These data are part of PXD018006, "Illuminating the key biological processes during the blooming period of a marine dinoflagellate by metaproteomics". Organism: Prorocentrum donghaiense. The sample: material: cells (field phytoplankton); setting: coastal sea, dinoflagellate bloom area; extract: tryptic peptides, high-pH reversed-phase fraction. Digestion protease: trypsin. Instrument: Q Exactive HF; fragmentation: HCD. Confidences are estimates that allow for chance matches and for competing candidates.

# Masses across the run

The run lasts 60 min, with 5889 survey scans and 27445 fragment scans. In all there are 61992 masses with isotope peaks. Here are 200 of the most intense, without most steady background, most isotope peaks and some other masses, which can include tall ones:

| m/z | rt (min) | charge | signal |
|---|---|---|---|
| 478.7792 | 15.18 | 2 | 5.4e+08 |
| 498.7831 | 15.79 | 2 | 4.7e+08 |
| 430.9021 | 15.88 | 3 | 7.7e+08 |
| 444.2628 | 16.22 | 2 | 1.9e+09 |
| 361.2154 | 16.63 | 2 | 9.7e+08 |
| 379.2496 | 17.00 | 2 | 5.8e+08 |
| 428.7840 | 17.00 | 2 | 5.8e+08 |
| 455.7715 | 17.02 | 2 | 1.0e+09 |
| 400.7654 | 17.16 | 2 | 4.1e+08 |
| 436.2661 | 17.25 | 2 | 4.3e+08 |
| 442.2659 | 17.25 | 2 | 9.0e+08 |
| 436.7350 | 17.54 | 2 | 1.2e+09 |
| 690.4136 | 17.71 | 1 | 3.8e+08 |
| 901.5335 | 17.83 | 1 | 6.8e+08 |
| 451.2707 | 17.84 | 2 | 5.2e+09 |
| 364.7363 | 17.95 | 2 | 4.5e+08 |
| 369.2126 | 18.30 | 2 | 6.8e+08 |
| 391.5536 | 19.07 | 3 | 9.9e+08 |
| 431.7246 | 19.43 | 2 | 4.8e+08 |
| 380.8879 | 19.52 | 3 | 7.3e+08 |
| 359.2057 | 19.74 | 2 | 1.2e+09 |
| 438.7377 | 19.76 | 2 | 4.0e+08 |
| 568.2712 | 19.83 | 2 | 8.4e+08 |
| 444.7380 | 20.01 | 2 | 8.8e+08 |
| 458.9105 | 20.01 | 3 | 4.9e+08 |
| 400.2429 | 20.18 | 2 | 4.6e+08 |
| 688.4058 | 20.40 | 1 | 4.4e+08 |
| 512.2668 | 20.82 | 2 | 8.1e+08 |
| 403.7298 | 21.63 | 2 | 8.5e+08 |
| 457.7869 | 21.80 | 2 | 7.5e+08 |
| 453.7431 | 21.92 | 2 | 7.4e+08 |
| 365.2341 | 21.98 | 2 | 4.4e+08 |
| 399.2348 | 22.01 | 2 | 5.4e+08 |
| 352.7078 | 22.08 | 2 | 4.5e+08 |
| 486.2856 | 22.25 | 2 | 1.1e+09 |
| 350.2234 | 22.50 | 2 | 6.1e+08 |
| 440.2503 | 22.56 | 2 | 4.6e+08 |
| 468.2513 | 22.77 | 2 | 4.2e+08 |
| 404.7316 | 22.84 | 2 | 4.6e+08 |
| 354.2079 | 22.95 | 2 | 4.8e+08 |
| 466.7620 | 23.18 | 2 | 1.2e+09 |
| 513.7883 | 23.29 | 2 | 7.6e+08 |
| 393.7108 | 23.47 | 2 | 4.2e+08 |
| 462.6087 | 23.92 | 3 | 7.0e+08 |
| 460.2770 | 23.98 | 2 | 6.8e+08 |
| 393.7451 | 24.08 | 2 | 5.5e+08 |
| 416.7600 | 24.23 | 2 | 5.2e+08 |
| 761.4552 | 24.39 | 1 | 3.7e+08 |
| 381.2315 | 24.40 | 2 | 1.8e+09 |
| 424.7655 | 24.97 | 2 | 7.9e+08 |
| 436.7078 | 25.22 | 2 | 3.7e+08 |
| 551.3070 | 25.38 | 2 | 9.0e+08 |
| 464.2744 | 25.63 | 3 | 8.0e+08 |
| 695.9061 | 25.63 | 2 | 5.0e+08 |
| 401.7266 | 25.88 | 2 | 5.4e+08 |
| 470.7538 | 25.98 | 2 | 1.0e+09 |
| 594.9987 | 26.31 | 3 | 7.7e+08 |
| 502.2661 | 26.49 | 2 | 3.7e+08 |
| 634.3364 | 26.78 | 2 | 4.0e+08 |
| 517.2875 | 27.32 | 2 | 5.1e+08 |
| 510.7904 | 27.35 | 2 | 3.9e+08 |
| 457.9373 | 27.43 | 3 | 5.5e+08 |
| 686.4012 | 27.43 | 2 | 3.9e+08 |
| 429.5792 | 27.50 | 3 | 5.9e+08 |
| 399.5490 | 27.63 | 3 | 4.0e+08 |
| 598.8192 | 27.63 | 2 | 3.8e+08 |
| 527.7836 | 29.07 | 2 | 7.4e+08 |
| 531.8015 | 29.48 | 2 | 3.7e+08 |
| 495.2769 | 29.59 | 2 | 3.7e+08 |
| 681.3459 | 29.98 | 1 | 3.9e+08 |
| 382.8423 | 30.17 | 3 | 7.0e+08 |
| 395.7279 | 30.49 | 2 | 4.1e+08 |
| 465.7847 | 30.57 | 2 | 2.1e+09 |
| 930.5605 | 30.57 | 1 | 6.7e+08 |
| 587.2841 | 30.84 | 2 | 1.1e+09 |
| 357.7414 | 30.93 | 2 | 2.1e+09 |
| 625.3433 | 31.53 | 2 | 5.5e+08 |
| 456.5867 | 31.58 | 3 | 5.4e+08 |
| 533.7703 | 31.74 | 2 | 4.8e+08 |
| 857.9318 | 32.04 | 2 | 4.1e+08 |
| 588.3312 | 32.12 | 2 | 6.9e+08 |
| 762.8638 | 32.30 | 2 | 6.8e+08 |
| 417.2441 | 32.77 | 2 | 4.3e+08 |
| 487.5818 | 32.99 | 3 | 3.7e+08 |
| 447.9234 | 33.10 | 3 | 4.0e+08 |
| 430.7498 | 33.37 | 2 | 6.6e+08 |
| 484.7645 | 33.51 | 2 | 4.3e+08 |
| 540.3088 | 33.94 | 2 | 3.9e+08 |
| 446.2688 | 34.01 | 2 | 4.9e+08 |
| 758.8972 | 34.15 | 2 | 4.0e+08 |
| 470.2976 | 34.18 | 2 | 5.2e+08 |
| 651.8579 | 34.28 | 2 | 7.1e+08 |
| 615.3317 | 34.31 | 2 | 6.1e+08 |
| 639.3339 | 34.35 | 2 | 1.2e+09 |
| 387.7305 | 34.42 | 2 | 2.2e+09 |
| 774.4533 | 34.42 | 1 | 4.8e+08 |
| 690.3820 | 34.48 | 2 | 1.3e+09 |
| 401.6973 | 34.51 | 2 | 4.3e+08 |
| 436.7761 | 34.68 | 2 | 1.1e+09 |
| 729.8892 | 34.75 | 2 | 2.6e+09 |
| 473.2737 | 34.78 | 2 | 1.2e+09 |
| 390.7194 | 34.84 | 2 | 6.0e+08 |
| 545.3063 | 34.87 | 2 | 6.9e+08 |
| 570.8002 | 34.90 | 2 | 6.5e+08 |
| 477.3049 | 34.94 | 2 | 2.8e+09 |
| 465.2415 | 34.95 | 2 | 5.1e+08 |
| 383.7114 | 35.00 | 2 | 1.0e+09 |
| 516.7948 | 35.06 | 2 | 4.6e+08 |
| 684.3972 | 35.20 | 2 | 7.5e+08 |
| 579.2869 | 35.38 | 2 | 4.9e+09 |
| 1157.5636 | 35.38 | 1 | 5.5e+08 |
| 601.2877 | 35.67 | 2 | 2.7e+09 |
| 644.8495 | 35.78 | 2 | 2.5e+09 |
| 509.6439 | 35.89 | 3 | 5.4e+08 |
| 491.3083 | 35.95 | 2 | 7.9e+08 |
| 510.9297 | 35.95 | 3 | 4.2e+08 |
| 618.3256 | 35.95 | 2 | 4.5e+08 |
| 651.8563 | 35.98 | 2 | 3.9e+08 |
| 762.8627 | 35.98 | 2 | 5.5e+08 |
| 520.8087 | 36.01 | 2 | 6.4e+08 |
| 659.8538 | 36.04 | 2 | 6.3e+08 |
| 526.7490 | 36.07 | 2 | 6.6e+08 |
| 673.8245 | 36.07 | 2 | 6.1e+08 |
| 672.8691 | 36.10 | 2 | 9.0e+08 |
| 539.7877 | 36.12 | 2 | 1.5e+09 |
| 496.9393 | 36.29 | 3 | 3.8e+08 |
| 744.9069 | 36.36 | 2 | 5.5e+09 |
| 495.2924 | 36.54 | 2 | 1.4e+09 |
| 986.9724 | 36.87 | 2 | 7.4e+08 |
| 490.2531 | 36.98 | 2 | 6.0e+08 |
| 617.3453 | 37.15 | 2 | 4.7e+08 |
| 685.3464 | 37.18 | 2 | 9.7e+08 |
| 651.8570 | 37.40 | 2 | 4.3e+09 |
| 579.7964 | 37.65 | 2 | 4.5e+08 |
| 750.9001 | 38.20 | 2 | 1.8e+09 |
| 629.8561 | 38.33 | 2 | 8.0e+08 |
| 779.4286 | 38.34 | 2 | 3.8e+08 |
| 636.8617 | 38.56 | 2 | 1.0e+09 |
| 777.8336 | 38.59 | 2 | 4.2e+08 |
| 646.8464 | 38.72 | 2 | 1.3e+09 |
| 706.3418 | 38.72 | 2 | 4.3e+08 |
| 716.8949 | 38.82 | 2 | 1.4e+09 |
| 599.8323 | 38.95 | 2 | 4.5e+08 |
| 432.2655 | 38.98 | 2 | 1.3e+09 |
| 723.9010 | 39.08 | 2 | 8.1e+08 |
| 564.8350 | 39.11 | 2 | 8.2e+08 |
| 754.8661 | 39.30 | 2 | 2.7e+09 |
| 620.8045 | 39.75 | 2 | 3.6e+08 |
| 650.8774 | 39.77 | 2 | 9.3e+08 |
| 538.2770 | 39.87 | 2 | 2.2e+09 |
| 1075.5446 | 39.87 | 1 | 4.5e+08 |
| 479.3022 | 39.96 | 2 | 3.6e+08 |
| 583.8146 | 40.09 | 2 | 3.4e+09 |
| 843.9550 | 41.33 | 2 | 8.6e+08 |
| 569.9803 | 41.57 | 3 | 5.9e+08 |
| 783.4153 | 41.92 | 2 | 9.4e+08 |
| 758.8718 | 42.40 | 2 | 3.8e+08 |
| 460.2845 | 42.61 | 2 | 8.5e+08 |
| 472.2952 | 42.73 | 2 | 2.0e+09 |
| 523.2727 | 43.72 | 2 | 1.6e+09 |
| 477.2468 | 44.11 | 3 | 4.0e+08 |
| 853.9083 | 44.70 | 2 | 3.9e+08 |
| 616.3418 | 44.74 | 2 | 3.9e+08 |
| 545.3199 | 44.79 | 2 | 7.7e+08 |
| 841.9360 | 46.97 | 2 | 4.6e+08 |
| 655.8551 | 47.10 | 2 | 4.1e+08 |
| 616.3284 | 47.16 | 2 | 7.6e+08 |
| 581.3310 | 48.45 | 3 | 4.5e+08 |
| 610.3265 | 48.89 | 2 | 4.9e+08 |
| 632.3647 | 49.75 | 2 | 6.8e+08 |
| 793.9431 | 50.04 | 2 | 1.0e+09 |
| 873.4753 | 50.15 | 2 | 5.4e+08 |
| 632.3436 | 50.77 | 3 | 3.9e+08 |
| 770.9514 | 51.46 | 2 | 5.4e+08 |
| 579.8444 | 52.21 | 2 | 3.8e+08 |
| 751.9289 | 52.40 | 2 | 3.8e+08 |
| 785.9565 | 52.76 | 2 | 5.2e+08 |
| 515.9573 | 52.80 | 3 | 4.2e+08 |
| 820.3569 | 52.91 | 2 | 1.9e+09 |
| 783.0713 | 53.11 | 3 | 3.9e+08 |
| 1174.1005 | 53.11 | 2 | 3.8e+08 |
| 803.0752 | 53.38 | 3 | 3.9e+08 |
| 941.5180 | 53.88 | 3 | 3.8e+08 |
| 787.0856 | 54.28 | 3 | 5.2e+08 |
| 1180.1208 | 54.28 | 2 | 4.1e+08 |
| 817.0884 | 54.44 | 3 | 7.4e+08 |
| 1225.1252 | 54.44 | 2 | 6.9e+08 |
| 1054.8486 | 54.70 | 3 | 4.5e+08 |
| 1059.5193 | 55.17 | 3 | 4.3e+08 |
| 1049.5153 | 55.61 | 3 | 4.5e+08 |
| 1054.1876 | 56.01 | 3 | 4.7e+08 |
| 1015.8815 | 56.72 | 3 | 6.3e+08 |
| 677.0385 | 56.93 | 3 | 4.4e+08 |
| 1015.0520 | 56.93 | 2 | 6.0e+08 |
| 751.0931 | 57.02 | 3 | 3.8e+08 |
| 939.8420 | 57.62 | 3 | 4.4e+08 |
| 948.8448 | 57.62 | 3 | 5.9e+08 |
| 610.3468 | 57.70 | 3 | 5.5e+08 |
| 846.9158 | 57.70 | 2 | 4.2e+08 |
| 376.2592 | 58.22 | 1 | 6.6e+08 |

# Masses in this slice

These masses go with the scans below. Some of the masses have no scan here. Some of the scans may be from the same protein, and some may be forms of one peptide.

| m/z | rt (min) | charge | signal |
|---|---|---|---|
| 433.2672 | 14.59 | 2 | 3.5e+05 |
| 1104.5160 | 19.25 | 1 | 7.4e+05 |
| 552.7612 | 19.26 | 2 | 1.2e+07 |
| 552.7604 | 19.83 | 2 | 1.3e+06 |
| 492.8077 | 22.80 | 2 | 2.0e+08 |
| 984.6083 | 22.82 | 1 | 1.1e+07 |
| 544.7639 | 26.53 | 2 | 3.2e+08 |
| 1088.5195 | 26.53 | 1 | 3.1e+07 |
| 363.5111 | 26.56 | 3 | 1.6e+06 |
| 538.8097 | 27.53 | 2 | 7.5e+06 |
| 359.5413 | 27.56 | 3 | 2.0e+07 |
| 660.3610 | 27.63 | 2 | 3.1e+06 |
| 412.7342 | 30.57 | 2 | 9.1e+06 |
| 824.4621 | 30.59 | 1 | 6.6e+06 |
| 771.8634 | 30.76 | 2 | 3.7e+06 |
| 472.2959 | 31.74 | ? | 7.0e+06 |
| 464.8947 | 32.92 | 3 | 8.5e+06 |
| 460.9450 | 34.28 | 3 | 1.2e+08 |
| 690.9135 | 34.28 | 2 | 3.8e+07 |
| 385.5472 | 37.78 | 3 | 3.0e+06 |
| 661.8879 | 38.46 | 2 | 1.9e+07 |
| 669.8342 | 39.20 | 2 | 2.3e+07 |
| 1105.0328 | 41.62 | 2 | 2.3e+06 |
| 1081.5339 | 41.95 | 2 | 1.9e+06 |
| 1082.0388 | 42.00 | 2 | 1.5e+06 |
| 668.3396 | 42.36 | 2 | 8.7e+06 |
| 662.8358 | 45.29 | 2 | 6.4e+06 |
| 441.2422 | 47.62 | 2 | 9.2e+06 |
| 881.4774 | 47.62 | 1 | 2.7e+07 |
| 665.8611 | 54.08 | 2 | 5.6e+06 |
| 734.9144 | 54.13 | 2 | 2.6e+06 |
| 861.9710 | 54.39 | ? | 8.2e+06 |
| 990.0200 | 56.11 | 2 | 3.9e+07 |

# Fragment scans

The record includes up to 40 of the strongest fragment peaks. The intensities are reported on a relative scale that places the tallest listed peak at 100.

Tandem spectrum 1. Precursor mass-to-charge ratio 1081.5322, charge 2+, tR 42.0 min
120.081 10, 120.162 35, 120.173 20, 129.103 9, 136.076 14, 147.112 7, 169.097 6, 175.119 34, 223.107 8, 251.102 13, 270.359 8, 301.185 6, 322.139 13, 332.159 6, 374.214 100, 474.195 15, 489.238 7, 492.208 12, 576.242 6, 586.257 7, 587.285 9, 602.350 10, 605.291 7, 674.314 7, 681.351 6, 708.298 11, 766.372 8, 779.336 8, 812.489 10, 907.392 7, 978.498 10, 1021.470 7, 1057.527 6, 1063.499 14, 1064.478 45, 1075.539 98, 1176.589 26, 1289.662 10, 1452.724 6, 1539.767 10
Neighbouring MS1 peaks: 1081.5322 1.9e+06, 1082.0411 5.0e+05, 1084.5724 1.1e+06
Interpreted peaks: y_1 +K at 147.112 | y_6 at 681.351 | y_9 +PAE at 978.498 | y_10 +P at 1075.539 | y_11 +T at 1176.589 | y_12 +L at 1289.662 | y_13 +Y at 1452.724 | y_14 +S at 1539.767 | b_2 +SY at 251.102 | b_3 +A at 322.139 | y_1-H2O at 129.103 | y_10-H2O at 1057.527 | b_5-H2O at 492.208 | b_6-H2O at 605.291 | a_2 at 223.107 | immonium Y at 136.076
Possible sequences: {"SYASTISYLTPPAENSGLYK": "near certain, 99%"}
From: CobN/magnesium chelatase domain-containing protein (PCOR1329_LOCUS32037, A0ABN9SRV9, Prorocentrum cordatum)

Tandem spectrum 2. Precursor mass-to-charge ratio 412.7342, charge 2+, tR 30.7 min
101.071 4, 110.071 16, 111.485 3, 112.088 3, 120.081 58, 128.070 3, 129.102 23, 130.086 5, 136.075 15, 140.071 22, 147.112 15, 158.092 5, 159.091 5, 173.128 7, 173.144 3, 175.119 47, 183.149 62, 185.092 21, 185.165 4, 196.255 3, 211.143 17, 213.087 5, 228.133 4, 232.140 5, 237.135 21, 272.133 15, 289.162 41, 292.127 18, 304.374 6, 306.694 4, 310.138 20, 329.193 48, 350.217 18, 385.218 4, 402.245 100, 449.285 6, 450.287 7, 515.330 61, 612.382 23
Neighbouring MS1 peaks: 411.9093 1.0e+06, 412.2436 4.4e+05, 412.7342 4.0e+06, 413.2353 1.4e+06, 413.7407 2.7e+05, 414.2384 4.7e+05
Interpreted peaks: y_1 +R at 175.119 | y_2 +N at 289.162 | y_3 +L at 402.245 | y_4 +L at 515.330 | y_5 +P at 612.382 | y_5^2 at 306.694 | b_2 +[-17.0265]-QT at 213.087 | b_3 +P at 310.138 | y_1-NH3 at 158.092 | y_2-NH3 at 272.133 | y_3-NH3 at 385.218 | b_3-H2O at 292.127 | a_2 at 185.092 | PL-CO internal at 183.149 | PL internal at 211.143 | LN internal at 228.133 | immonium Q at 101.071 | immonium R-NH3 at 112.088
Possible sequences: {"[-17.0265]-QTPLLNR": "near certain, 99%"}
From: ATP-grasp domain-containing protein (PCOR1329_LOCUS4441, A0ABN9PN23, Prorocentrum cordatum)

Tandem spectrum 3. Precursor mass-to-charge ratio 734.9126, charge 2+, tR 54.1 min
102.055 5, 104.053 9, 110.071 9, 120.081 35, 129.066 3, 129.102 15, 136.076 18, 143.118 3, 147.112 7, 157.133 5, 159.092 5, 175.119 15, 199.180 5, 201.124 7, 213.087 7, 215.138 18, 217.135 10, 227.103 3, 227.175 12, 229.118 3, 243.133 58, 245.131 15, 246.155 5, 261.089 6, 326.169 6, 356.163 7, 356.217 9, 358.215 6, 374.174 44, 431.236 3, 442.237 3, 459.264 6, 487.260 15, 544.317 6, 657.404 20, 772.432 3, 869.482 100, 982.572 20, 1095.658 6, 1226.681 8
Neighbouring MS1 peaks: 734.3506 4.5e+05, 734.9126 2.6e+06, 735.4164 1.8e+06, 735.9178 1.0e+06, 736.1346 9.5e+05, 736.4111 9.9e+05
Interpreted peaks: y_1 +R at 175.119 | y_2 +A at 246.155 | y_4 +AN at 431.236 | y_5 +L at 544.317 | y_6 +I at 657.404 | y_7 +D at 772.432 | y_8 +P at 869.482 | y_9 +L at 982.572 | y_10 +L at 1095.658 | y_11 +M at 1226.681 | b_2 +IE at 243.133 | b_3 +M at 374.174 | b_4 +L at 487.260 | b_3-H2O at 356.163 | a_2 at 215.138 | a_4 at 459.264 | LL-CO internal at 199.180 | DI-CO internal at 201.124 | PD internal at 213.087 | ML-CO internal at 217.135 | LL internal at 227.175 | DI internal at 229.118 | ML internal at 245.131 | EM internal at 261.089 | LPD internal at 326.169 | MLL internal at 358.215 | immonium E at 102.055 | immonium M at 104.053
Possible sequences: {"IEMLLPDILANAR": "near certain, 99%"}
From: TOG domain-containing protein (PCOR1329_LOCUS24802, A0ABN9RYT6, Prorocentrum cordatum)

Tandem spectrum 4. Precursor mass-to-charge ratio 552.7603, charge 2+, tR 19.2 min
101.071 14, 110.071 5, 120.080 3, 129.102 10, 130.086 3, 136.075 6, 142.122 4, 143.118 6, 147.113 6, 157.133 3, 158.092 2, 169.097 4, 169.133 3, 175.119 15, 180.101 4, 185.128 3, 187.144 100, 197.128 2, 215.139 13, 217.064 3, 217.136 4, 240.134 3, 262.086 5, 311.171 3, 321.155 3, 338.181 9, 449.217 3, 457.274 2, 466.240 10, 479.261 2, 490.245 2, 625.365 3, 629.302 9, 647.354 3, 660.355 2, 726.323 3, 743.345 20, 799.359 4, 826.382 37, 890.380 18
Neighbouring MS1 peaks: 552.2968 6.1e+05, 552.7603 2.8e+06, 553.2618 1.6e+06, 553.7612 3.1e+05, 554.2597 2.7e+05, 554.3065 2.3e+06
Interpreted peaks: y_1 +R at 175.119 | y_2 +Y at 338.181 | y_3 +Q at 466.240 | y_4 +Y at 629.302 | y_5 +N at 743.345 | y_6 +M[+15.9949] at 890.380 | b_2 +TI at 215.139 | y_1-NH3 at 158.092 | y_2-NH3 at 321.155 | y_3-NH3 at 449.217 | y_5-NH3 at 726.323 | y_6-CH4SO at 826.382 | b_2-H2O at 197.128 | a_2 at 187.144 | M[+15.9949]N internal at 262.086 | immonium Q at 101.071 | immonium Y at 136.075
Possible sequences: {"TIM[+15.9949]NYQYR": "near certain, 99%"}
From: Mitochondrial carrier protein (PCOR1329_LOCUS81173, A0ABN9Y2V0, Prorocentrum cordatum)

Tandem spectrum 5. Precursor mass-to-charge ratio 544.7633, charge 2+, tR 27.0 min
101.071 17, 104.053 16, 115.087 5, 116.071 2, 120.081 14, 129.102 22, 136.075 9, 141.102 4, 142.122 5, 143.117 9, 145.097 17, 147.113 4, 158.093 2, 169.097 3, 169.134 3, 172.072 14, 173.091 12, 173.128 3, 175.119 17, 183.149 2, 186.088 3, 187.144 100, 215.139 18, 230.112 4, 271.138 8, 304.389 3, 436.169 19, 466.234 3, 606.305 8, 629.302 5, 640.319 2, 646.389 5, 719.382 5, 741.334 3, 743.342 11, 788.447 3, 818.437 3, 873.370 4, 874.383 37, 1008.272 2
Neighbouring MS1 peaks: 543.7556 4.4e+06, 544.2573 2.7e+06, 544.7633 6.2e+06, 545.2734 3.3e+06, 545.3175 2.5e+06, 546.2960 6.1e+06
Against scan 4, this peptide measures about 15.99 Da lighter. Recurring here: that scan's b_2, y_1, y_3, y_4 and y_5. Moved by the same mass: that scan's y_6 to 874.383.
Interpreted peaks: y_1 +R at 175.119 | y_3 +QY at 466.234 | y_4 +Y at 629.302 | y_5 +N at 743.342 | y_6 +M at 874.383 | b_2 +TI at 215.139 | y_1-NH3 at 158.093 | a_2 at 187.144 | immonium Q at 101.071 | immonium M at 104.053 | immonium Y at 136.075
Possible sequences: {"TIMNYQYR": "near certain, 99%"}
From: Mitochondrial carrier protein (PCOR1329_LOCUS81173, A0ABN9Y2V0, Prorocentrum cordatum)

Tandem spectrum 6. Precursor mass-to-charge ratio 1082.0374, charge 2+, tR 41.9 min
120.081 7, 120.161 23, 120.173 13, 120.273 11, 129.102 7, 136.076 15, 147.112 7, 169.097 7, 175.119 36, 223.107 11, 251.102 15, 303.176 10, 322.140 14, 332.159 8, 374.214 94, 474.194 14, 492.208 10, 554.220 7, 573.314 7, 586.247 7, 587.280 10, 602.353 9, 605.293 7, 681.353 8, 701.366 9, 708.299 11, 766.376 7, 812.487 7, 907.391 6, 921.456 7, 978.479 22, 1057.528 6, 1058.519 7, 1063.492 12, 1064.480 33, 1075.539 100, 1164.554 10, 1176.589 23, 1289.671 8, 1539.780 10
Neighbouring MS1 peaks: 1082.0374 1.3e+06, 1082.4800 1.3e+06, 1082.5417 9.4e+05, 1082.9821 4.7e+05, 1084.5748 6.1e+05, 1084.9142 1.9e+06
Interpreted peaks: y_1 +K at 147.112 | y_6 at 681.353 | y_9 +PAE at 978.479 | y_10 +P at 1075.539 | y_11 +T at 1176.589 | y_12 +L at 1289.671 | y_14 +SY at 1539.780 | b_2 +SY at 251.102 | b_3 +A at 322.140 | y_1-H2O at 129.102 | y_10-H2O at 1057.528 | y_10-NH3 at 1058.519 | b_5-H2O at 492.208 | b_6-H2O at 605.293 | a_2 at 223.107 | PA internal at 169.097 | immonium Y at 136.076
Possible sequences: {"SYASTISYLTPPAENSGLYK isolated at M+1": "very likely, 90%"}
From: CobN/magnesium chelatase domain-containing protein (PCOR1329_LOCUS32037, A0ABN9SRV9, Prorocentrum cordatum)

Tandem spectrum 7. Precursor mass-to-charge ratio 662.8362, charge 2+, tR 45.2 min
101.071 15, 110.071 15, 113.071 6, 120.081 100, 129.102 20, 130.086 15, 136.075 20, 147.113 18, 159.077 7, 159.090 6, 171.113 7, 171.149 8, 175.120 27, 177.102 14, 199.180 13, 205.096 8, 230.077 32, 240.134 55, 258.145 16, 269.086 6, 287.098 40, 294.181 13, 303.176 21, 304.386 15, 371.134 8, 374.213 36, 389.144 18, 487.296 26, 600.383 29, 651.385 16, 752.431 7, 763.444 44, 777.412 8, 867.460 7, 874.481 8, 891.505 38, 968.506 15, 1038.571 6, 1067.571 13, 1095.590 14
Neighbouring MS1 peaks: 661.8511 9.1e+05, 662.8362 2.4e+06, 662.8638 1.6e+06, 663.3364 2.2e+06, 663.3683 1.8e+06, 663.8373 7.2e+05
Interpreted peaks: y_1 +R at 175.120 | y_3 +GA at 303.176 | y_4 +A at 374.213 | y_5 +L at 487.296 | y_6 +L at 600.383 | y_7 +Y at 763.444 | y_8 +Q at 891.505 | y_9 +F at 1038.571 | y_10 +G at 1095.590 | b_2 +DN at 230.077 | b_3 +G at 287.098 | y_8-NH3 at 874.481 | b_3-H2O at 269.086 | GF-CO internal at 177.102 | GF internal at 205.096 | immonium Q at 101.071 | immonium F at 120.081 | immonium Y at 136.075
Possible sequences: {"DNGFQYLLAGAR": "near certain, 99%"}
From: B30.2/SPRY domain-containing protein (PCOR1329_LOCUS46949, A0ABN9UCV2, Prorocentrum cordatum)

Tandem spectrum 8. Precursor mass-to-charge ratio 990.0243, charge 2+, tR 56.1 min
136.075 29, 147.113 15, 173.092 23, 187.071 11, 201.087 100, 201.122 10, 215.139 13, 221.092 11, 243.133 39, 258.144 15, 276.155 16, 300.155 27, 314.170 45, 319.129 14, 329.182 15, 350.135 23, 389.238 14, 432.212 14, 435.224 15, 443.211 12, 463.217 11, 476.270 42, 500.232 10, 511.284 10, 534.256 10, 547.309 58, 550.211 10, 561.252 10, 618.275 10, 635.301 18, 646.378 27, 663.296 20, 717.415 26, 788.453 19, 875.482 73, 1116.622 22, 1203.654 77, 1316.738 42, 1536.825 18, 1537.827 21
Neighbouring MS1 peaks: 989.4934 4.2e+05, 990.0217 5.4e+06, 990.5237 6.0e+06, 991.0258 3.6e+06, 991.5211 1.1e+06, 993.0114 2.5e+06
Interpreted peaks: -
Possible sequences: unknown

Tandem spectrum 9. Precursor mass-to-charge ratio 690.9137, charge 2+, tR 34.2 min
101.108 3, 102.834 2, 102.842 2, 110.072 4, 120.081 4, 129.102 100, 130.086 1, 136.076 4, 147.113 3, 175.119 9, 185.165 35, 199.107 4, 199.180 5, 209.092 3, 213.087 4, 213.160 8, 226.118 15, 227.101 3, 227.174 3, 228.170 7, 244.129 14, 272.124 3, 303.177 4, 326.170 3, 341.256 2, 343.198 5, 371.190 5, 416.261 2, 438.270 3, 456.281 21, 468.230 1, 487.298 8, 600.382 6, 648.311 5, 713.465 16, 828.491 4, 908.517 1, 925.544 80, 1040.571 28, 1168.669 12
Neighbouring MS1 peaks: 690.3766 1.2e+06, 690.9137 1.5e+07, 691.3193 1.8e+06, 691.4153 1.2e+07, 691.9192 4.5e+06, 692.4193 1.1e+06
Interpreted peaks: y_1 +R at 175.119 | y_3 +GA at 303.177 | y_4 +L at 416.261 | y_5 +A at 487.298 | y_6 +L at 600.382 | y_7 +L at 713.465 | y_8 +D at 828.491 | y_9 +P at 925.544 | y_10 +D at 1040.571 | y_11 +K at 1168.669 | b_2 +LV at 213.160 | b_3 +K at 341.256 | b_4 +D at 456.281 | y_9-NH3 at 908.517 | b_4-H2O at 438.270 | b_6-NH3^2 at 326.170 | a_2 at 185.165 | LL-CO internal at 199.180 | DP internal at 213.087 | LL internal at 227.174 | VK internal at 228.170 | KD internal at 244.129 | VKD internal at 343.198 | immonium K at 101.108
Possible sequences: {"LVKDPDLLALGAR": "near certain, 99%"}
From: phosphoenolpyruvate carboxylase (PCOR1329_LOCUS59042, A0ABN9VP32, Prorocentrum cordatum)

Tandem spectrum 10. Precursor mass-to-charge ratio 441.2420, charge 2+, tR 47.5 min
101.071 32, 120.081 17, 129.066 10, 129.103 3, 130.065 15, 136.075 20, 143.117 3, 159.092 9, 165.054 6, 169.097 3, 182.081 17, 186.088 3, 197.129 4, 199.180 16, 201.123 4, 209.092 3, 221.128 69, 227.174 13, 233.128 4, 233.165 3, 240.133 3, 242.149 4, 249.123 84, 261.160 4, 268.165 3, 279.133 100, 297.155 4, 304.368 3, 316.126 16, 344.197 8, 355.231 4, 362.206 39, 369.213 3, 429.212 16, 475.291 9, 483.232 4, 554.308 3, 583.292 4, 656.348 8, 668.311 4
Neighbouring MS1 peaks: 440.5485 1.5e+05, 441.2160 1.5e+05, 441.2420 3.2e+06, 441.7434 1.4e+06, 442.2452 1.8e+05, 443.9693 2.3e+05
Interpreted peaks: y_1 +Y at 182.081 | y_2 +P at 279.133 | b_2 +TF at 249.123 | b_3 +L at 362.206 | b_4 +L at 475.291 | b_3-H2O at 344.197 | a_2 at 221.128 | LL-CO internal at 199.180 | LL internal at 227.174 | FL-CO internal at 233.165 | LQ internal at 242.149 | FL internal at 261.160 | LLQ internal at 355.231 | immonium Q at 101.071 | immonium F at 120.081 | immonium Y at 136.075
Possible sequences: {"TFLLQPY": "very likely, 95%"}
From: ATP-grasp domain-containing protein (PCOR1329_LOCUS4441, A0ABN9PN23, Prorocentrum cordatum)

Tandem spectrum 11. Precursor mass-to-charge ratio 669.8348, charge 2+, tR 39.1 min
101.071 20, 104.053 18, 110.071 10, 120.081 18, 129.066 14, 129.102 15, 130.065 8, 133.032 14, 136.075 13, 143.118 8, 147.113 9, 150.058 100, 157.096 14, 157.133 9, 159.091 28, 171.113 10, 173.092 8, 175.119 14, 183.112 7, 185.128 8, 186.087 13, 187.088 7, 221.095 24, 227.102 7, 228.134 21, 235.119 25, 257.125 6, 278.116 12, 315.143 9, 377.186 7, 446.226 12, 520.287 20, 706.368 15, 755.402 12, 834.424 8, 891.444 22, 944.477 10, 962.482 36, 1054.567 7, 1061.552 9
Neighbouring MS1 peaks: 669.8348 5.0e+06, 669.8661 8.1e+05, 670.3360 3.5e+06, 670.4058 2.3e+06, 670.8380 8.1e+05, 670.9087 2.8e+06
Interpreted peaks: y_1 +M at 150.058 | y_2 +A at 221.095 | y_3 +G at 278.116 | y_4 +V at 377.186 | b_2 +HP at 235.119 | b_5 +TAL at 520.287 | b_6 +W at 706.368 | b_7 +Q at 834.424 | b_8 +G at 891.444 | b_8^2 at 446.226 | b_9 +A at 962.482 | b_10 +V at 1061.552 | b_9-H2O at 944.477 | GA internal at 129.066 | VG-CO internal at 129.102 | AV-CO internal at 143.118 | VG internal at 157.096 | AL-CO internal at 157.133 | AV internal at 171.113 | TA internal at 173.092 | AL internal at 185.128 | QG internal at 186.087 | GAV internal at 228.134 | QGA internal at 257.125 | WQ internal at 315.143 | immonium Q at 101.071 | immonium M at 104.053 | immonium H at 110.071 | immonium W at 159.091
Possible sequences: {"HPTALWQGAVGAM": "near certain, 99%"}
From: Mitochondrial carrier protein (PCOR1329_LOCUS81173, A0ABN9Y2V0, Prorocentrum cordatum)

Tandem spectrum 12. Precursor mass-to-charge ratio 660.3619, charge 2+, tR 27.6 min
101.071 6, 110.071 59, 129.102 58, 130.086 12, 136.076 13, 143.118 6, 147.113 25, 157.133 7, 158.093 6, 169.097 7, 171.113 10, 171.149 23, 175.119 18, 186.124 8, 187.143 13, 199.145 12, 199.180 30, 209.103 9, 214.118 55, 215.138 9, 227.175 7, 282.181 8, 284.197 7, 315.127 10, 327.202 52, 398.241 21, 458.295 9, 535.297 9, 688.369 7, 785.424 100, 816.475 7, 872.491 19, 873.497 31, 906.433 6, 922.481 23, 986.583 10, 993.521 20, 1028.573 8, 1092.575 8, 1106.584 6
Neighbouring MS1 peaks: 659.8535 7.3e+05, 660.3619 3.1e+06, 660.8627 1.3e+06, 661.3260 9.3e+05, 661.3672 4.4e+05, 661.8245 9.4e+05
Interpreted peaks: y_1 +R at 175.119 | y_7 at 688.369 | y_8 +P at 785.424 | y_9 +H at 922.481 | y_10 +A at 993.521 | b_2 +[+43.0058]-AV at 214.118 | b_3 +L at 327.202 | b_4 +A at 398.241 | b_5 +H at 535.297 | y_1-NH3 at 158.093 | a_2 at 186.124 | IG-CO internal at 143.118 | IG internal at 171.113 | TI-CO internal at 187.143 | AH internal at 209.103 | TI internal at 215.138 | VLA internal at 284.197 | immonium Q at 101.071 | immonium H at 110.071
Possible sequences: {"[+43.0058]-AVLAHPQGTIGGR": "very likely, 85%"}
From: phosphoenolpyruvate carboxylase (PCOR1329_LOCUS59042, A0ABN9VP32, Prorocentrum cordatum)

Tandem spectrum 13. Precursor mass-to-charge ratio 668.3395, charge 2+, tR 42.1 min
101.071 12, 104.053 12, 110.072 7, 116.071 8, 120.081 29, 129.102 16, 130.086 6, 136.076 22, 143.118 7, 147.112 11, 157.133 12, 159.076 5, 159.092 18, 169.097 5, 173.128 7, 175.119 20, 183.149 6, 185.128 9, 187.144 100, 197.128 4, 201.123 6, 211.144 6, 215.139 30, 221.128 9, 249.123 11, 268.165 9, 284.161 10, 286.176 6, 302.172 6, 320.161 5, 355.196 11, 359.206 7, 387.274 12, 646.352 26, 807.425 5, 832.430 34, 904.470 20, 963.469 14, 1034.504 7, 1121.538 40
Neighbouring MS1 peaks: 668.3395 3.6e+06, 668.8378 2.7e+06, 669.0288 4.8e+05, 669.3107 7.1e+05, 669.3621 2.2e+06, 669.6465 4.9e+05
Interpreted peaks: y_1 +R at 175.119 | y_3 +VL at 387.274 | y_6 +GSD at 646.352 | y_7 +W at 832.430 | y_8 +M at 963.469 | y_9 +A at 1034.504 | y_10 +S at 1121.538 | b_2 +TI at 215.139 | b_3 +S at 302.172 | b_2-H2O at 197.128 | b_3-H2O at 284.161 | b_4-H2O at 355.196 | a_2 at 187.144 | SA internal at 159.076 | IS-CO internal at 173.128 | IS internal at 201.123 | immonium M at 104.053 | immonium W at 159.092
Possible sequences: {"TISAMWGSDVLR": "near certain, 99%"}
From: phosphoenolpyruvate carboxylase (PCOR1329_LOCUS59042, A0ABN9VP32, Prorocentrum cordatum)

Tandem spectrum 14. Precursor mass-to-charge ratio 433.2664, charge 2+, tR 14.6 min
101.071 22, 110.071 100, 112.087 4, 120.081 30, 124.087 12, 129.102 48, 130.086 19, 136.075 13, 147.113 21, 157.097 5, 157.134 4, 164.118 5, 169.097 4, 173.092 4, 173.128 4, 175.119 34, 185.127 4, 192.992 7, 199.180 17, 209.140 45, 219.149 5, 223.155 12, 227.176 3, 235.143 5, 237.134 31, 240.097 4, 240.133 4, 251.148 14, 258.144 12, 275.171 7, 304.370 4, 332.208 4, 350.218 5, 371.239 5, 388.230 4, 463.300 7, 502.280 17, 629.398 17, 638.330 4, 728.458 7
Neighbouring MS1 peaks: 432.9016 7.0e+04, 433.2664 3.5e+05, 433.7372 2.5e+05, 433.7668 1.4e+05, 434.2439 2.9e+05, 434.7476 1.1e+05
Interpreted peaks: y_1 +K at 147.113 | y_2 +Q at 275.171 | y_5 +LLQ at 629.398 | y_6 +V at 728.458 | b_2 +HV at 237.134 | b_3 +L at 350.218 | b_4 +L at 463.300 | y_1-H2O at 129.102 | y_1-NH3 at 130.086 | y_2-NH3 at 258.144 | b_3-H2O at 332.208 | a_2 at 209.140 | LL-CO internal at 199.180 | LL internal at 227.176 | immonium Q at 101.071 | immonium H at 110.071
Possible sequences: {"HVLLQQK": "near certain, 99%"}
From: SUF system FeS cluster assembly SufBD core domain-containing protein (PCOR1329_LOCUS78986, A0ABN9XQU6, Prorocentrum cordatum)

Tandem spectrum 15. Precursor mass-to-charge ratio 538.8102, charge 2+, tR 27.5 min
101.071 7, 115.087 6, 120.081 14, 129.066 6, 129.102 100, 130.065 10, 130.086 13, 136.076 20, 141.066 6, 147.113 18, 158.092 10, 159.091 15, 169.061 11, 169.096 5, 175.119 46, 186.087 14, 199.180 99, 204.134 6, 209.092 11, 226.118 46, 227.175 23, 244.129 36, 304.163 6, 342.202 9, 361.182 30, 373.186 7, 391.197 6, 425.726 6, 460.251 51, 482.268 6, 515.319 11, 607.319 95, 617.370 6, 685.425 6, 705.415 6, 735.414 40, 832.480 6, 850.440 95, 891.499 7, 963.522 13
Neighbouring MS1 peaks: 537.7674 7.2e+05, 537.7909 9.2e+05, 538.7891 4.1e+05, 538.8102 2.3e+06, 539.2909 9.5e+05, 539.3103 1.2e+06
Interpreted peaks: y_1 +R at 175.119 | y_2 +E at 304.163 | y_3 +G at 361.182 | y_4 +V at 460.251 | y_5 +F at 607.319 | y_6 +K at 735.414 | y_7 +D at 850.440 | y_7^2 at 425.726 | y_8 +L at 963.522 | y_8^2 at 482.268 | b_2 +LL at 227.175 | b_3 +D at 342.202 | b_5 +KF at 617.370 | y_1-NH3 at 158.092 | a_2 at 199.180 | DK internal at 244.129 | DKF internal at 391.197 | immonium F at 120.081
Possible sequences: {"LLDKFVGER": "near certain, 99%"}
From: Uncharacterized protein (PCOR1329_LOCUS75425, A0ABN9XG93, Prorocentrum cordatum)

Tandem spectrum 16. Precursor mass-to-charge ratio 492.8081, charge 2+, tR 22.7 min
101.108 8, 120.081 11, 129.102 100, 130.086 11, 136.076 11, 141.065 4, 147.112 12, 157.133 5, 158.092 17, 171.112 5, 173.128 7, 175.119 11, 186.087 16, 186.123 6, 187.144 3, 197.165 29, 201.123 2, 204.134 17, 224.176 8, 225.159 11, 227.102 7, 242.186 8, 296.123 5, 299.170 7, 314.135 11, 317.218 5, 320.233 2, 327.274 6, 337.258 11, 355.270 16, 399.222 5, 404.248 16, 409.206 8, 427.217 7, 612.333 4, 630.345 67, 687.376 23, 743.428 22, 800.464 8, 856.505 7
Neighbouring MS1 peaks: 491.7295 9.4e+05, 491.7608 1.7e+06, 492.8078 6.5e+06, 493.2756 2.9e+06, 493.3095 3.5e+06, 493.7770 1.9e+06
Interpreted peaks: y_1 +K at 147.112 | y_2 +G at 204.134 | y_3 +I at 317.218 | y_4 +S at 404.248 | y_6 +PE at 630.345 | y_7 +I at 743.428 | y_8 +L at 856.505 | b_2 +KL at 242.186 | b_3 +I at 355.270 | y_1-H2O at 129.102 | y_1-NH3 at 130.086 | y_2-H2O at 186.123 | y_6-H2O at 612.333 | b_2-H2O at 224.176 | b_2-NH3 at 225.159 | b_3-H2O at 337.258 | a_1 at 101.108 | a_3 at 327.274 | IG internal at 171.112 | SI-CO internal at 173.128 | SI internal at 201.123 | PE internal at 227.102 | PES-H2O internal at 296.123 | PES internal at 314.135 | IPES internal at 427.217
Possible sequences: {"KLIPESIGK": "near certain, 99%"}
From: Small ribosomal subunit protein eS1 (PCOR1329_LOCUS17886, A0ABN9R736, Prorocentrum cordatum)

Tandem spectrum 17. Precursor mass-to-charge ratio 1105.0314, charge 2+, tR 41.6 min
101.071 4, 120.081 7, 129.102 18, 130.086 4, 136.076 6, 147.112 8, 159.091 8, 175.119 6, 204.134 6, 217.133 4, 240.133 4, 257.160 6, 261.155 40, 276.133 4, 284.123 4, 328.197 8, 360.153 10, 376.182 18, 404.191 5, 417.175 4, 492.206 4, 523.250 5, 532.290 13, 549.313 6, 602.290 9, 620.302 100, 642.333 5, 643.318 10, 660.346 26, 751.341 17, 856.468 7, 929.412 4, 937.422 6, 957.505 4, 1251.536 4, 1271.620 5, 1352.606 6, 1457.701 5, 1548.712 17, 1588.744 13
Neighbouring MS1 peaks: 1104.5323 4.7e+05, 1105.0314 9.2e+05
Interpreted peaks: -
Possible sequences: none found

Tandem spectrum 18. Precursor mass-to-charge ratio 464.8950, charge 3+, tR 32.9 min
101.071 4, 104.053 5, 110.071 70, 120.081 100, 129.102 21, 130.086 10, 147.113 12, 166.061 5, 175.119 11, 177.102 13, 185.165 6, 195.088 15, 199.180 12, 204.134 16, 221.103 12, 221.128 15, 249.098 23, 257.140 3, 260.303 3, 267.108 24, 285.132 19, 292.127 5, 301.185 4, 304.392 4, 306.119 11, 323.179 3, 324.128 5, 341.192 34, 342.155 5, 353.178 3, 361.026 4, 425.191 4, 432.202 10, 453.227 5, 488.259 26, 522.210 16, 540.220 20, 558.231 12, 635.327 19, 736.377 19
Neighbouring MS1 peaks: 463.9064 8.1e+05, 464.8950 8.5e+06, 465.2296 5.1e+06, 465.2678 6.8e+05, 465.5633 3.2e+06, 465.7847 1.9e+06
Interpreted peaks: y_1 +K at 147.113 | y_2 +G at 204.134 | y_3 +H at 341.192 | y_4 +F at 488.259 | y_5 +F at 635.327 | y_6 +T at 736.377 | b_2 +EH at 267.108 | b_3 +G at 324.128 | b_5 +FS at 558.231 | y_1-H2O at 129.102 | y_1-NH3 at 130.086 | y_8-NH3^2 at 453.227 | b_2-H2O at 249.098 | b_3-H2O at 306.119 | b_5-H2O at 540.220 | HG internal at 195.088 | FH-CO internal at 257.140 | FH internal at 285.132 | GFS internal at 292.127 | HGF internal at 342.155 | FFH internal at 432.202 | immonium H at 110.071 | immonium F at 120.081
Possible sequences: {"EHGFSVTFFHGK": "near certain, 99%"}
From: phosphoenolpyruvate carboxylase (PCOR1329_LOCUS59042, A0ABN9VP32, Prorocentrum cordatum)

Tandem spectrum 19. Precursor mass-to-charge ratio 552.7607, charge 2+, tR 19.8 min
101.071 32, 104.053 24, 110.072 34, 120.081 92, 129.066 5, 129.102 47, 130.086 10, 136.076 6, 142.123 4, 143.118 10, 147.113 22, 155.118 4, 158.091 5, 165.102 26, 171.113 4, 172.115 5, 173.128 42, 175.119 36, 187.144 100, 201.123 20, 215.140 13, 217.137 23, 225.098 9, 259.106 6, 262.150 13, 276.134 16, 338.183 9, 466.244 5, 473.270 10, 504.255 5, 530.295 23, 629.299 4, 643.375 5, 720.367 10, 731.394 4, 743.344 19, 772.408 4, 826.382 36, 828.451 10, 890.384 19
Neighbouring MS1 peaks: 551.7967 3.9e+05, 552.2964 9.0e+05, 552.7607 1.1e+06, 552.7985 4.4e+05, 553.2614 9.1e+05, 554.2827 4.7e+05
Same precursor as scan 4. Shared peaks include that scan's b_2, y_1, y_2, y_3, y_4, y_5 and y_6.
Interpreted peaks: y_1 +R at 175.119 | y_2 +Y at 338.183 | y_3 +Q at 466.244 | y_4 +Y at 629.299 | y_5 +N at 743.344 | y_6 +M[+15.9949] at 890.384 | b_2 +TI at 215.140 | y_1-NH3 at 158.091 | y_6-CH4SO at 826.382 | a_2 at 187.144 | immonium Q at 101.071 | immonium M at 104.053 | immonium Y at 136.076
Possible sequences: {"TIM[+15.9949]NYQYR": "near certain, 99%"}
From: Mitochondrial carrier protein (PCOR1329_LOCUS81173, A0ABN9Y2V0, Prorocentrum cordatum)

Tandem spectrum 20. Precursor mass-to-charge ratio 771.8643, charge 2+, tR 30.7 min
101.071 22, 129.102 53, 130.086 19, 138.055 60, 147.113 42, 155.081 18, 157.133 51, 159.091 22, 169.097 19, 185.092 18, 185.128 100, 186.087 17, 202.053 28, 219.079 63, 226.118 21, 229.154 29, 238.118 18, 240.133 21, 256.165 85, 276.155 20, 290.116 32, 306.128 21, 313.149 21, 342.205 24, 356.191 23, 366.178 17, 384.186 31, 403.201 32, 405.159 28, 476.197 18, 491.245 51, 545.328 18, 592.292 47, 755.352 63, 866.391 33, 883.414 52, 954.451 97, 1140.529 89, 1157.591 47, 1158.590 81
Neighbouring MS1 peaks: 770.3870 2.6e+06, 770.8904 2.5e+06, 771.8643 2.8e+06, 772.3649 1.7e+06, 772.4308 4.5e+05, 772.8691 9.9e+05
Interpreted peaks: y_1 +K at 147.113 | y_2 +E at 276.155 | y_4 +SQ at 491.245 | y_5 +T at 592.292 | y_6 +Y at 755.352 | y_7 +Q at 883.414 | y_8 +A at 954.451 | y_9 +W at 1140.529 | b_2 +IA at 185.128 | b_3 +A at 256.165 | b_4 +M[+15.9949] at 403.201 | y_1-H2O at 129.102 | y_1-NH3 at 130.086 | y_7-NH3 at 866.391 | a_2 at 157.133 | AM[+15.9949] internal at 219.079 | AAM[+15.9949] internal at 290.116 | AM[+15.9949]W internal at 405.159 | AAM[+15.9949]W internal at 476.197 | immonium Q at 101.071 | immonium W at 159.091
Possible sequences: {"IAAM[+15.9949]WAQYTSQEK": "near certain, 99%"}
From: phosphoenolpyruvate carboxylase (PCOR1329_LOCUS59042, A0ABN9VP32, Prorocentrum cordatum)

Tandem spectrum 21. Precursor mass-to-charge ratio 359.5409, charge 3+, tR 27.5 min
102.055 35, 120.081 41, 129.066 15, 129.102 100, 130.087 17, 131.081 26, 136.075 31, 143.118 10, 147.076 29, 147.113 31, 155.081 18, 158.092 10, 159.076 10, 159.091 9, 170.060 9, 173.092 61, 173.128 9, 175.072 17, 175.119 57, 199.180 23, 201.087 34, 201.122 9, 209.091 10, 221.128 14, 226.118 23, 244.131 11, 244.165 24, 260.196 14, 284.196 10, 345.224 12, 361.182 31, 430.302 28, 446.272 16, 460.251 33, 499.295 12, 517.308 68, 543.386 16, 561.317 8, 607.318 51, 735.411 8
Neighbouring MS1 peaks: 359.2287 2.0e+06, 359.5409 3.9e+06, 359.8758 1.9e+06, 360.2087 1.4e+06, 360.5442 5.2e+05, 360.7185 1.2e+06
The same neutral mass as scan 15, in a different charge state and at about the same time. The peaks in common include that scan's y_1, y_3, y_4, y_5 and y_6.
Interpreted peaks: y_1 +R at 175.119 | y_3 +GE at 361.182 | y_4 +V at 460.251 | y_5 +F at 607.318 | y_6 +K at 735.411 | y_1-NH3 at 158.092 | a_2 at 199.180 | immonium E at 102.055 | immonium F at 120.081
Possible sequences: {"LLDKFVGER": "near certain, 99%"}
From: Uncharacterized protein (PCOR1329_LOCUS75425, A0ABN9XG93, Prorocentrum cordatum)

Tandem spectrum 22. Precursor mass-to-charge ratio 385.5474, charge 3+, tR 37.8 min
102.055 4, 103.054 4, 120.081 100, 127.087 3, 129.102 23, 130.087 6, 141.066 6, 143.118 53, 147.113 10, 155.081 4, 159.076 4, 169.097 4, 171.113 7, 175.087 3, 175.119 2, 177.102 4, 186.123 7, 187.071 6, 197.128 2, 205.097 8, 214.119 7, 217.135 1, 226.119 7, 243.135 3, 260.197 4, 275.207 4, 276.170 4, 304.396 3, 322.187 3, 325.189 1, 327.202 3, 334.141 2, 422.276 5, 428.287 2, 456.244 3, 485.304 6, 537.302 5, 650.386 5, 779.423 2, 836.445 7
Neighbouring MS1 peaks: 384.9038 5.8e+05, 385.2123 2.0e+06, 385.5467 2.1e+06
Interpreted peaks: y_1 +K at 147.113 | y_2 +K at 275.207 | y_3 +F at 422.276 | y_4 +D at 537.302 | y_5 +L at 650.386 | y_6 +E at 779.423 | y_7 +G at 836.445 | b_2 +GL at 171.113 | y_1-H2O at 129.102 | y_1-NH3 at 130.087 | a_2 at 143.118 | GE-CO internal at 159.076 | FG-CO internal at 177.102 | GE internal at 187.071 | FG internal at 205.097 | EL internal at 243.135 | FK internal at 276.170 | FGE internal at 334.141 | immonium E at 102.055 | immonium F at 120.081
Possible sequences: {"GLFGELDFKK isolated at M+1": "near certain, 99%"}
From: Threonine synthase (PCOR1329_LOCUS5189, A0ABN9PT05, Prorocentrum cordatum)

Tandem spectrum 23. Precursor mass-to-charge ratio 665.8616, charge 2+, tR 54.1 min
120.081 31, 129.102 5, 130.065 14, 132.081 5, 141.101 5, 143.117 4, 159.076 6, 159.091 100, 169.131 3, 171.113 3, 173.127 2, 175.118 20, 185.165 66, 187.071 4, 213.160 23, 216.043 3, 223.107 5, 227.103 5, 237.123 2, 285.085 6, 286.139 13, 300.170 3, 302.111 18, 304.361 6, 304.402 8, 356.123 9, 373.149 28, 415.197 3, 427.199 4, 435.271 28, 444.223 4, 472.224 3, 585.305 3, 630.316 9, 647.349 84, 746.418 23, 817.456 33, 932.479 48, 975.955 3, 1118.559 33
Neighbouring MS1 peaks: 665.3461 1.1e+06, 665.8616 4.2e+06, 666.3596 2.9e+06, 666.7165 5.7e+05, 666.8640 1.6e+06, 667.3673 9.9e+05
Interpreted peaks: y_1 +R at 175.118 | y_3 +FL at 435.271 | y_5 +PD at 647.349 | y_6 +V at 746.418 | y_7 +A at 817.456 | y_8 +D at 932.479 | y_9 +W at 1118.559 | b_2 +VL at 213.160 | b_5 +WDA at 585.305 | y_5-NH3 at 630.316 | a_2 at 185.165 | AV-CO internal at 143.117 | DA-CO internal at 159.076 | AV internal at 171.113 | DA internal at 187.071 | DAV internal at 286.139 | LW internal at 300.170 | WD internal at 302.111 | WDA internal at 373.149 | LWD internal at 415.197 | immonium F at 120.081 | immonium W at 159.091
Possible sequences: {"VLWDAVPDFLR": "near certain, 99%"}
From: phosphoenolpyruvate carboxylase (PCOR1329_LOCUS59042, A0ABN9VP32, Prorocentrum cordatum)

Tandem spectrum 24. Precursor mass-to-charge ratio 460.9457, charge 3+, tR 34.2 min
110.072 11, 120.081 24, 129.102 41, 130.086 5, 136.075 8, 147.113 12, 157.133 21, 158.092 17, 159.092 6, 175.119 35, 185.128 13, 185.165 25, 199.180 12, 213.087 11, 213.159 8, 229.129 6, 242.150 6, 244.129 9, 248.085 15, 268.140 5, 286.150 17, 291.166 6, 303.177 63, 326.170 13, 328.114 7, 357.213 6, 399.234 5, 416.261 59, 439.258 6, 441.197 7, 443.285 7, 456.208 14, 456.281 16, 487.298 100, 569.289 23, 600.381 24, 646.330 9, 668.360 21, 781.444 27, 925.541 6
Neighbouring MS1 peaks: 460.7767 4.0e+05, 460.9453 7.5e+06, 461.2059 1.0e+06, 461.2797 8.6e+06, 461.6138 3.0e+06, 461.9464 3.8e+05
Same neutral mass as scan 9, at another charge and at about the same time. The peaks in common include that scan's b_2, b_4, y_1, y_3, y_4, y_5, y_6 and y_9.
Interpreted peaks: y_1 +R at 175.119 | y_3 +GA at 303.177 | y_4 +L at 416.261 | y_5 +A at 487.298 | y_6 +L at 600.381 | y_9 +PDL at 925.541 | b_2 +LV at 213.159 | b_4 +KD at 456.281 | b_6 +PD at 668.360 | b_7 +L at 781.444 | y_1-NH3 at 158.092 | y_2-NH3 at 229.129 | y_3-NH3 at 286.150 | y_4-NH3 at 399.234 | b_4-NH3 at 439.258 | b_6-NH3^2 at 326.170 | a_2 at 185.165 | LA-CO internal at 157.133 | LA internal at 185.128 | DP internal at 213.087 | ALG internal at 242.150 | KD internal at 244.129 | DPD internal at 328.114 | DPDL internal at 441.197 | KDPD internal at 456.208
Possible sequences: {"LVKDPDLLALGAR": "near certain, 99%"}
From: phosphoenolpyruvate carboxylase (PCOR1329_LOCUS59042, A0ABN9VP32, Prorocentrum cordatum)

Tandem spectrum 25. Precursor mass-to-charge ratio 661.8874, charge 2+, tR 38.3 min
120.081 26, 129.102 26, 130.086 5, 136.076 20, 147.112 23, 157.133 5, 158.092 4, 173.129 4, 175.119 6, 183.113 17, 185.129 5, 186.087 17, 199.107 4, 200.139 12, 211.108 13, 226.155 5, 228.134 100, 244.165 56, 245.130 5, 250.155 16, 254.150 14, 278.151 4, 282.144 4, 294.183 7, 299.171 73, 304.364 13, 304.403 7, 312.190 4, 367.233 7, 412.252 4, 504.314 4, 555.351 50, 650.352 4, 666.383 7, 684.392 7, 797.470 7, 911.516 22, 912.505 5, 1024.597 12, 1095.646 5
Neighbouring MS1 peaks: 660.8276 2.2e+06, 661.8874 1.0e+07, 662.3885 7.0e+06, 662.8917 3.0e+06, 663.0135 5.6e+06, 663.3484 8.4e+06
Interpreted peaks: y_1 +K at 147.112 | y_2 +P at 244.165 | y_5 +PTL at 555.351 | y_6 +E at 684.392 | y_7 +L at 797.470 | y_8 +N at 911.516 | y_9 +L at 1024.597 | y_10 +A at 1095.646 | b_2 +IN at 228.134 | b_3 +A at 299.171 | b_4 +L at 412.252 | y_1-H2O at 129.102 | y_1-NH3 at 130.086 | y_2-H2O at 226.155 | y_6-H2O at 666.383 | b_2-NH3 at 211.108 | b_3-NH3 at 282.144 | a_2 at 200.139 | AL-CO internal at 157.133 | NA-CO internal at 158.092 | AL internal at 185.129 | NA internal at 186.087 | PT internal at 199.107 | PTL-H2O internal at 294.183 | PTL internal at 312.190
Possible sequences: {"INALNLEPTLPK": "near certain, 99%"}
From: DNA (cytosine-5-)-methyltransferase (PCOR1329_LOCUS7096, A0ABN9PYX2, Prorocentrum cordatum)

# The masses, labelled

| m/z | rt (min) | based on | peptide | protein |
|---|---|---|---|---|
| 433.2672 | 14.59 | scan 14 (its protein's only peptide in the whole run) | HVLLQQK | SUF system FeS cluster assembly SufBD core domain-containing protein (A0ABN9XQU6) (rests on one peptide) |
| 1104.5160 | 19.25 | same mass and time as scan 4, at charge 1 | TIM[+15.9949]NYQYR | Mitochondrial carrier protein (A0ABN9Y2V0) |
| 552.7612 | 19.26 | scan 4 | TIM[+15.9949]NYQYR | Mitochondrial carrier protein (A0ABN9Y2V0) |
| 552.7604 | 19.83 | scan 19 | TIM[+15.9949]NYQYR | Mitochondrial carrier protein (A0ABN9Y2V0) |
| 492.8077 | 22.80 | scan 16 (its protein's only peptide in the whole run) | KLIPESIGK | Small ribosomal subunit protein eS1 (A0ABN9R736) (rests on one peptide) |
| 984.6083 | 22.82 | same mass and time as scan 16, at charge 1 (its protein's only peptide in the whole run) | KLIPESIGK | Small ribosomal subunit protein eS1 (A0ABN9R736) (rests on one peptide) |
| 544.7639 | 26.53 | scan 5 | TIMNYQYR | Mitochondrial carrier protein (A0ABN9Y2V0) |
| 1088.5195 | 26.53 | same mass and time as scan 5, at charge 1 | TIMNYQYR | Mitochondrial carrier protein (A0ABN9Y2V0) |
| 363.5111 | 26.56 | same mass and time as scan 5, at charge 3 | TIMNYQYR | Mitochondrial carrier protein (A0ABN9Y2V0) |
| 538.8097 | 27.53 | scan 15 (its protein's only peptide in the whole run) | LLDKFVGER | Uncharacterized protein (A0ABN9XG93) (rests on one peptide) |
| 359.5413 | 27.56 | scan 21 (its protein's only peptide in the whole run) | LLDKFVGER | Uncharacterized protein (A0ABN9XG93) (rests on one peptide) |
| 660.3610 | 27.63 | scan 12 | [+43.0058]-AVLAHPQGTIGGR | phosphoenolpyruvate carboxylase (A0ABN9VP32) |
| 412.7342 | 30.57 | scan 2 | [-17.0265]-QTPLLNR | ATP-grasp domain-containing protein (A0ABN9PN23) |
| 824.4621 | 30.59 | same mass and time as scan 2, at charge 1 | [-17.0265]-QTPLLNR | ATP-grasp domain-containing protein (A0ABN9PN23) |
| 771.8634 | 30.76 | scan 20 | IAAM[+15.9949]WAQYTSQEK | phosphoenolpyruvate carboxylase (A0ABN9VP32) |
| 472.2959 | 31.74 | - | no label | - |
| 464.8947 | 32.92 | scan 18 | EHGFSVTFFHGK | phosphoenolpyruvate carboxylase (A0ABN9VP32) |
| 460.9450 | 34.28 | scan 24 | LVKDPDLLALGAR | phosphoenolpyruvate carboxylase (A0ABN9VP32) |
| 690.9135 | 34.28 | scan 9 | LVKDPDLLALGAR | phosphoenolpyruvate carboxylase (A0ABN9VP32) |
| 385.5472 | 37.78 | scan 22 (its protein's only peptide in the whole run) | GLFGELDFKK isolated at M+1 | Threonine synthase (A0ABN9PT05) (rests on one peptide) |
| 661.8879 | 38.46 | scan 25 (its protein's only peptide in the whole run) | INALNLEPTLPK | DNA (cytosine-5-)-methyltransferase (A0ABN9PYX2) (rests on one peptide) |
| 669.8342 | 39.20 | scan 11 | HPTALWQGAVGAM | Mitochondrial carrier protein (A0ABN9Y2V0) |
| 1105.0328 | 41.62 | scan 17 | no label | - |
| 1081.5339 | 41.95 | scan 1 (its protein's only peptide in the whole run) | SYASTISYLTPPAENSGLYK | CobN/magnesium chelatase domain-containing protein (A0ABN9SRV9) (rests on one peptide) |
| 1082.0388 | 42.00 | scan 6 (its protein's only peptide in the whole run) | SYASTISYLTPPAENSGLYK isolated at M+1 | CobN/magnesium chelatase domain-containing protein (A0ABN9SRV9) (rests on one peptide) |
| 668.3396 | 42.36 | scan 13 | TISAMWGSDVLR | phosphoenolpyruvate carboxylase (A0ABN9VP32) |
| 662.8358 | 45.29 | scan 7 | DNGFQYLLAGAR | B30.2/SPRY domain-containing protein (A0ABN9UCV2) |
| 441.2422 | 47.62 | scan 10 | TFLLQPY | ATP-grasp domain-containing protein (A0ABN9PN23) |
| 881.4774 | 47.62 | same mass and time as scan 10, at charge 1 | TFLLQPY | ATP-grasp domain-containing protein (A0ABN9PN23) |
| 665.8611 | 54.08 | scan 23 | VLWDAVPDFLR | phosphoenolpyruvate carboxylase (A0ABN9VP32) |
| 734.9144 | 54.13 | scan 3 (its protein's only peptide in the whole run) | IEMLLPDILANAR | TOG domain-containing protein (A0ABN9RYT6) (rests on one peptide) |
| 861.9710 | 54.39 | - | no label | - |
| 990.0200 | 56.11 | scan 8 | no label | - |

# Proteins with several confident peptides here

- Scans 2 and 10: 2 peptides of ATP-grasp domain-containing protein (PCOR1329_LOCUS4441, A0ABN9PN23, Prorocentrum cordatum). These scans cover residues 234-240 and 311-317 of its 410 residues.
- Scans 4, 5, 11 and 19: 2 peptides of Mitochondrial carrier protein (PCOR1329_LOCUS81173, A0ABN9Y2V0, Prorocentrum cordatum). These scans cover residues 46-53 and 156-168 of its 284 residues.
- Scans 9, 12, 13, 18, 20, 23 and 24: 6 peptides of phosphoenolpyruvate carboxylase (PCOR1329_LOCUS59042, A0ABN9VP32, Prorocentrum cordatum). These scans cover residues 251-262, 282-292, 640-652, 659-670, 685-697 and 883-895 of its 981 residues.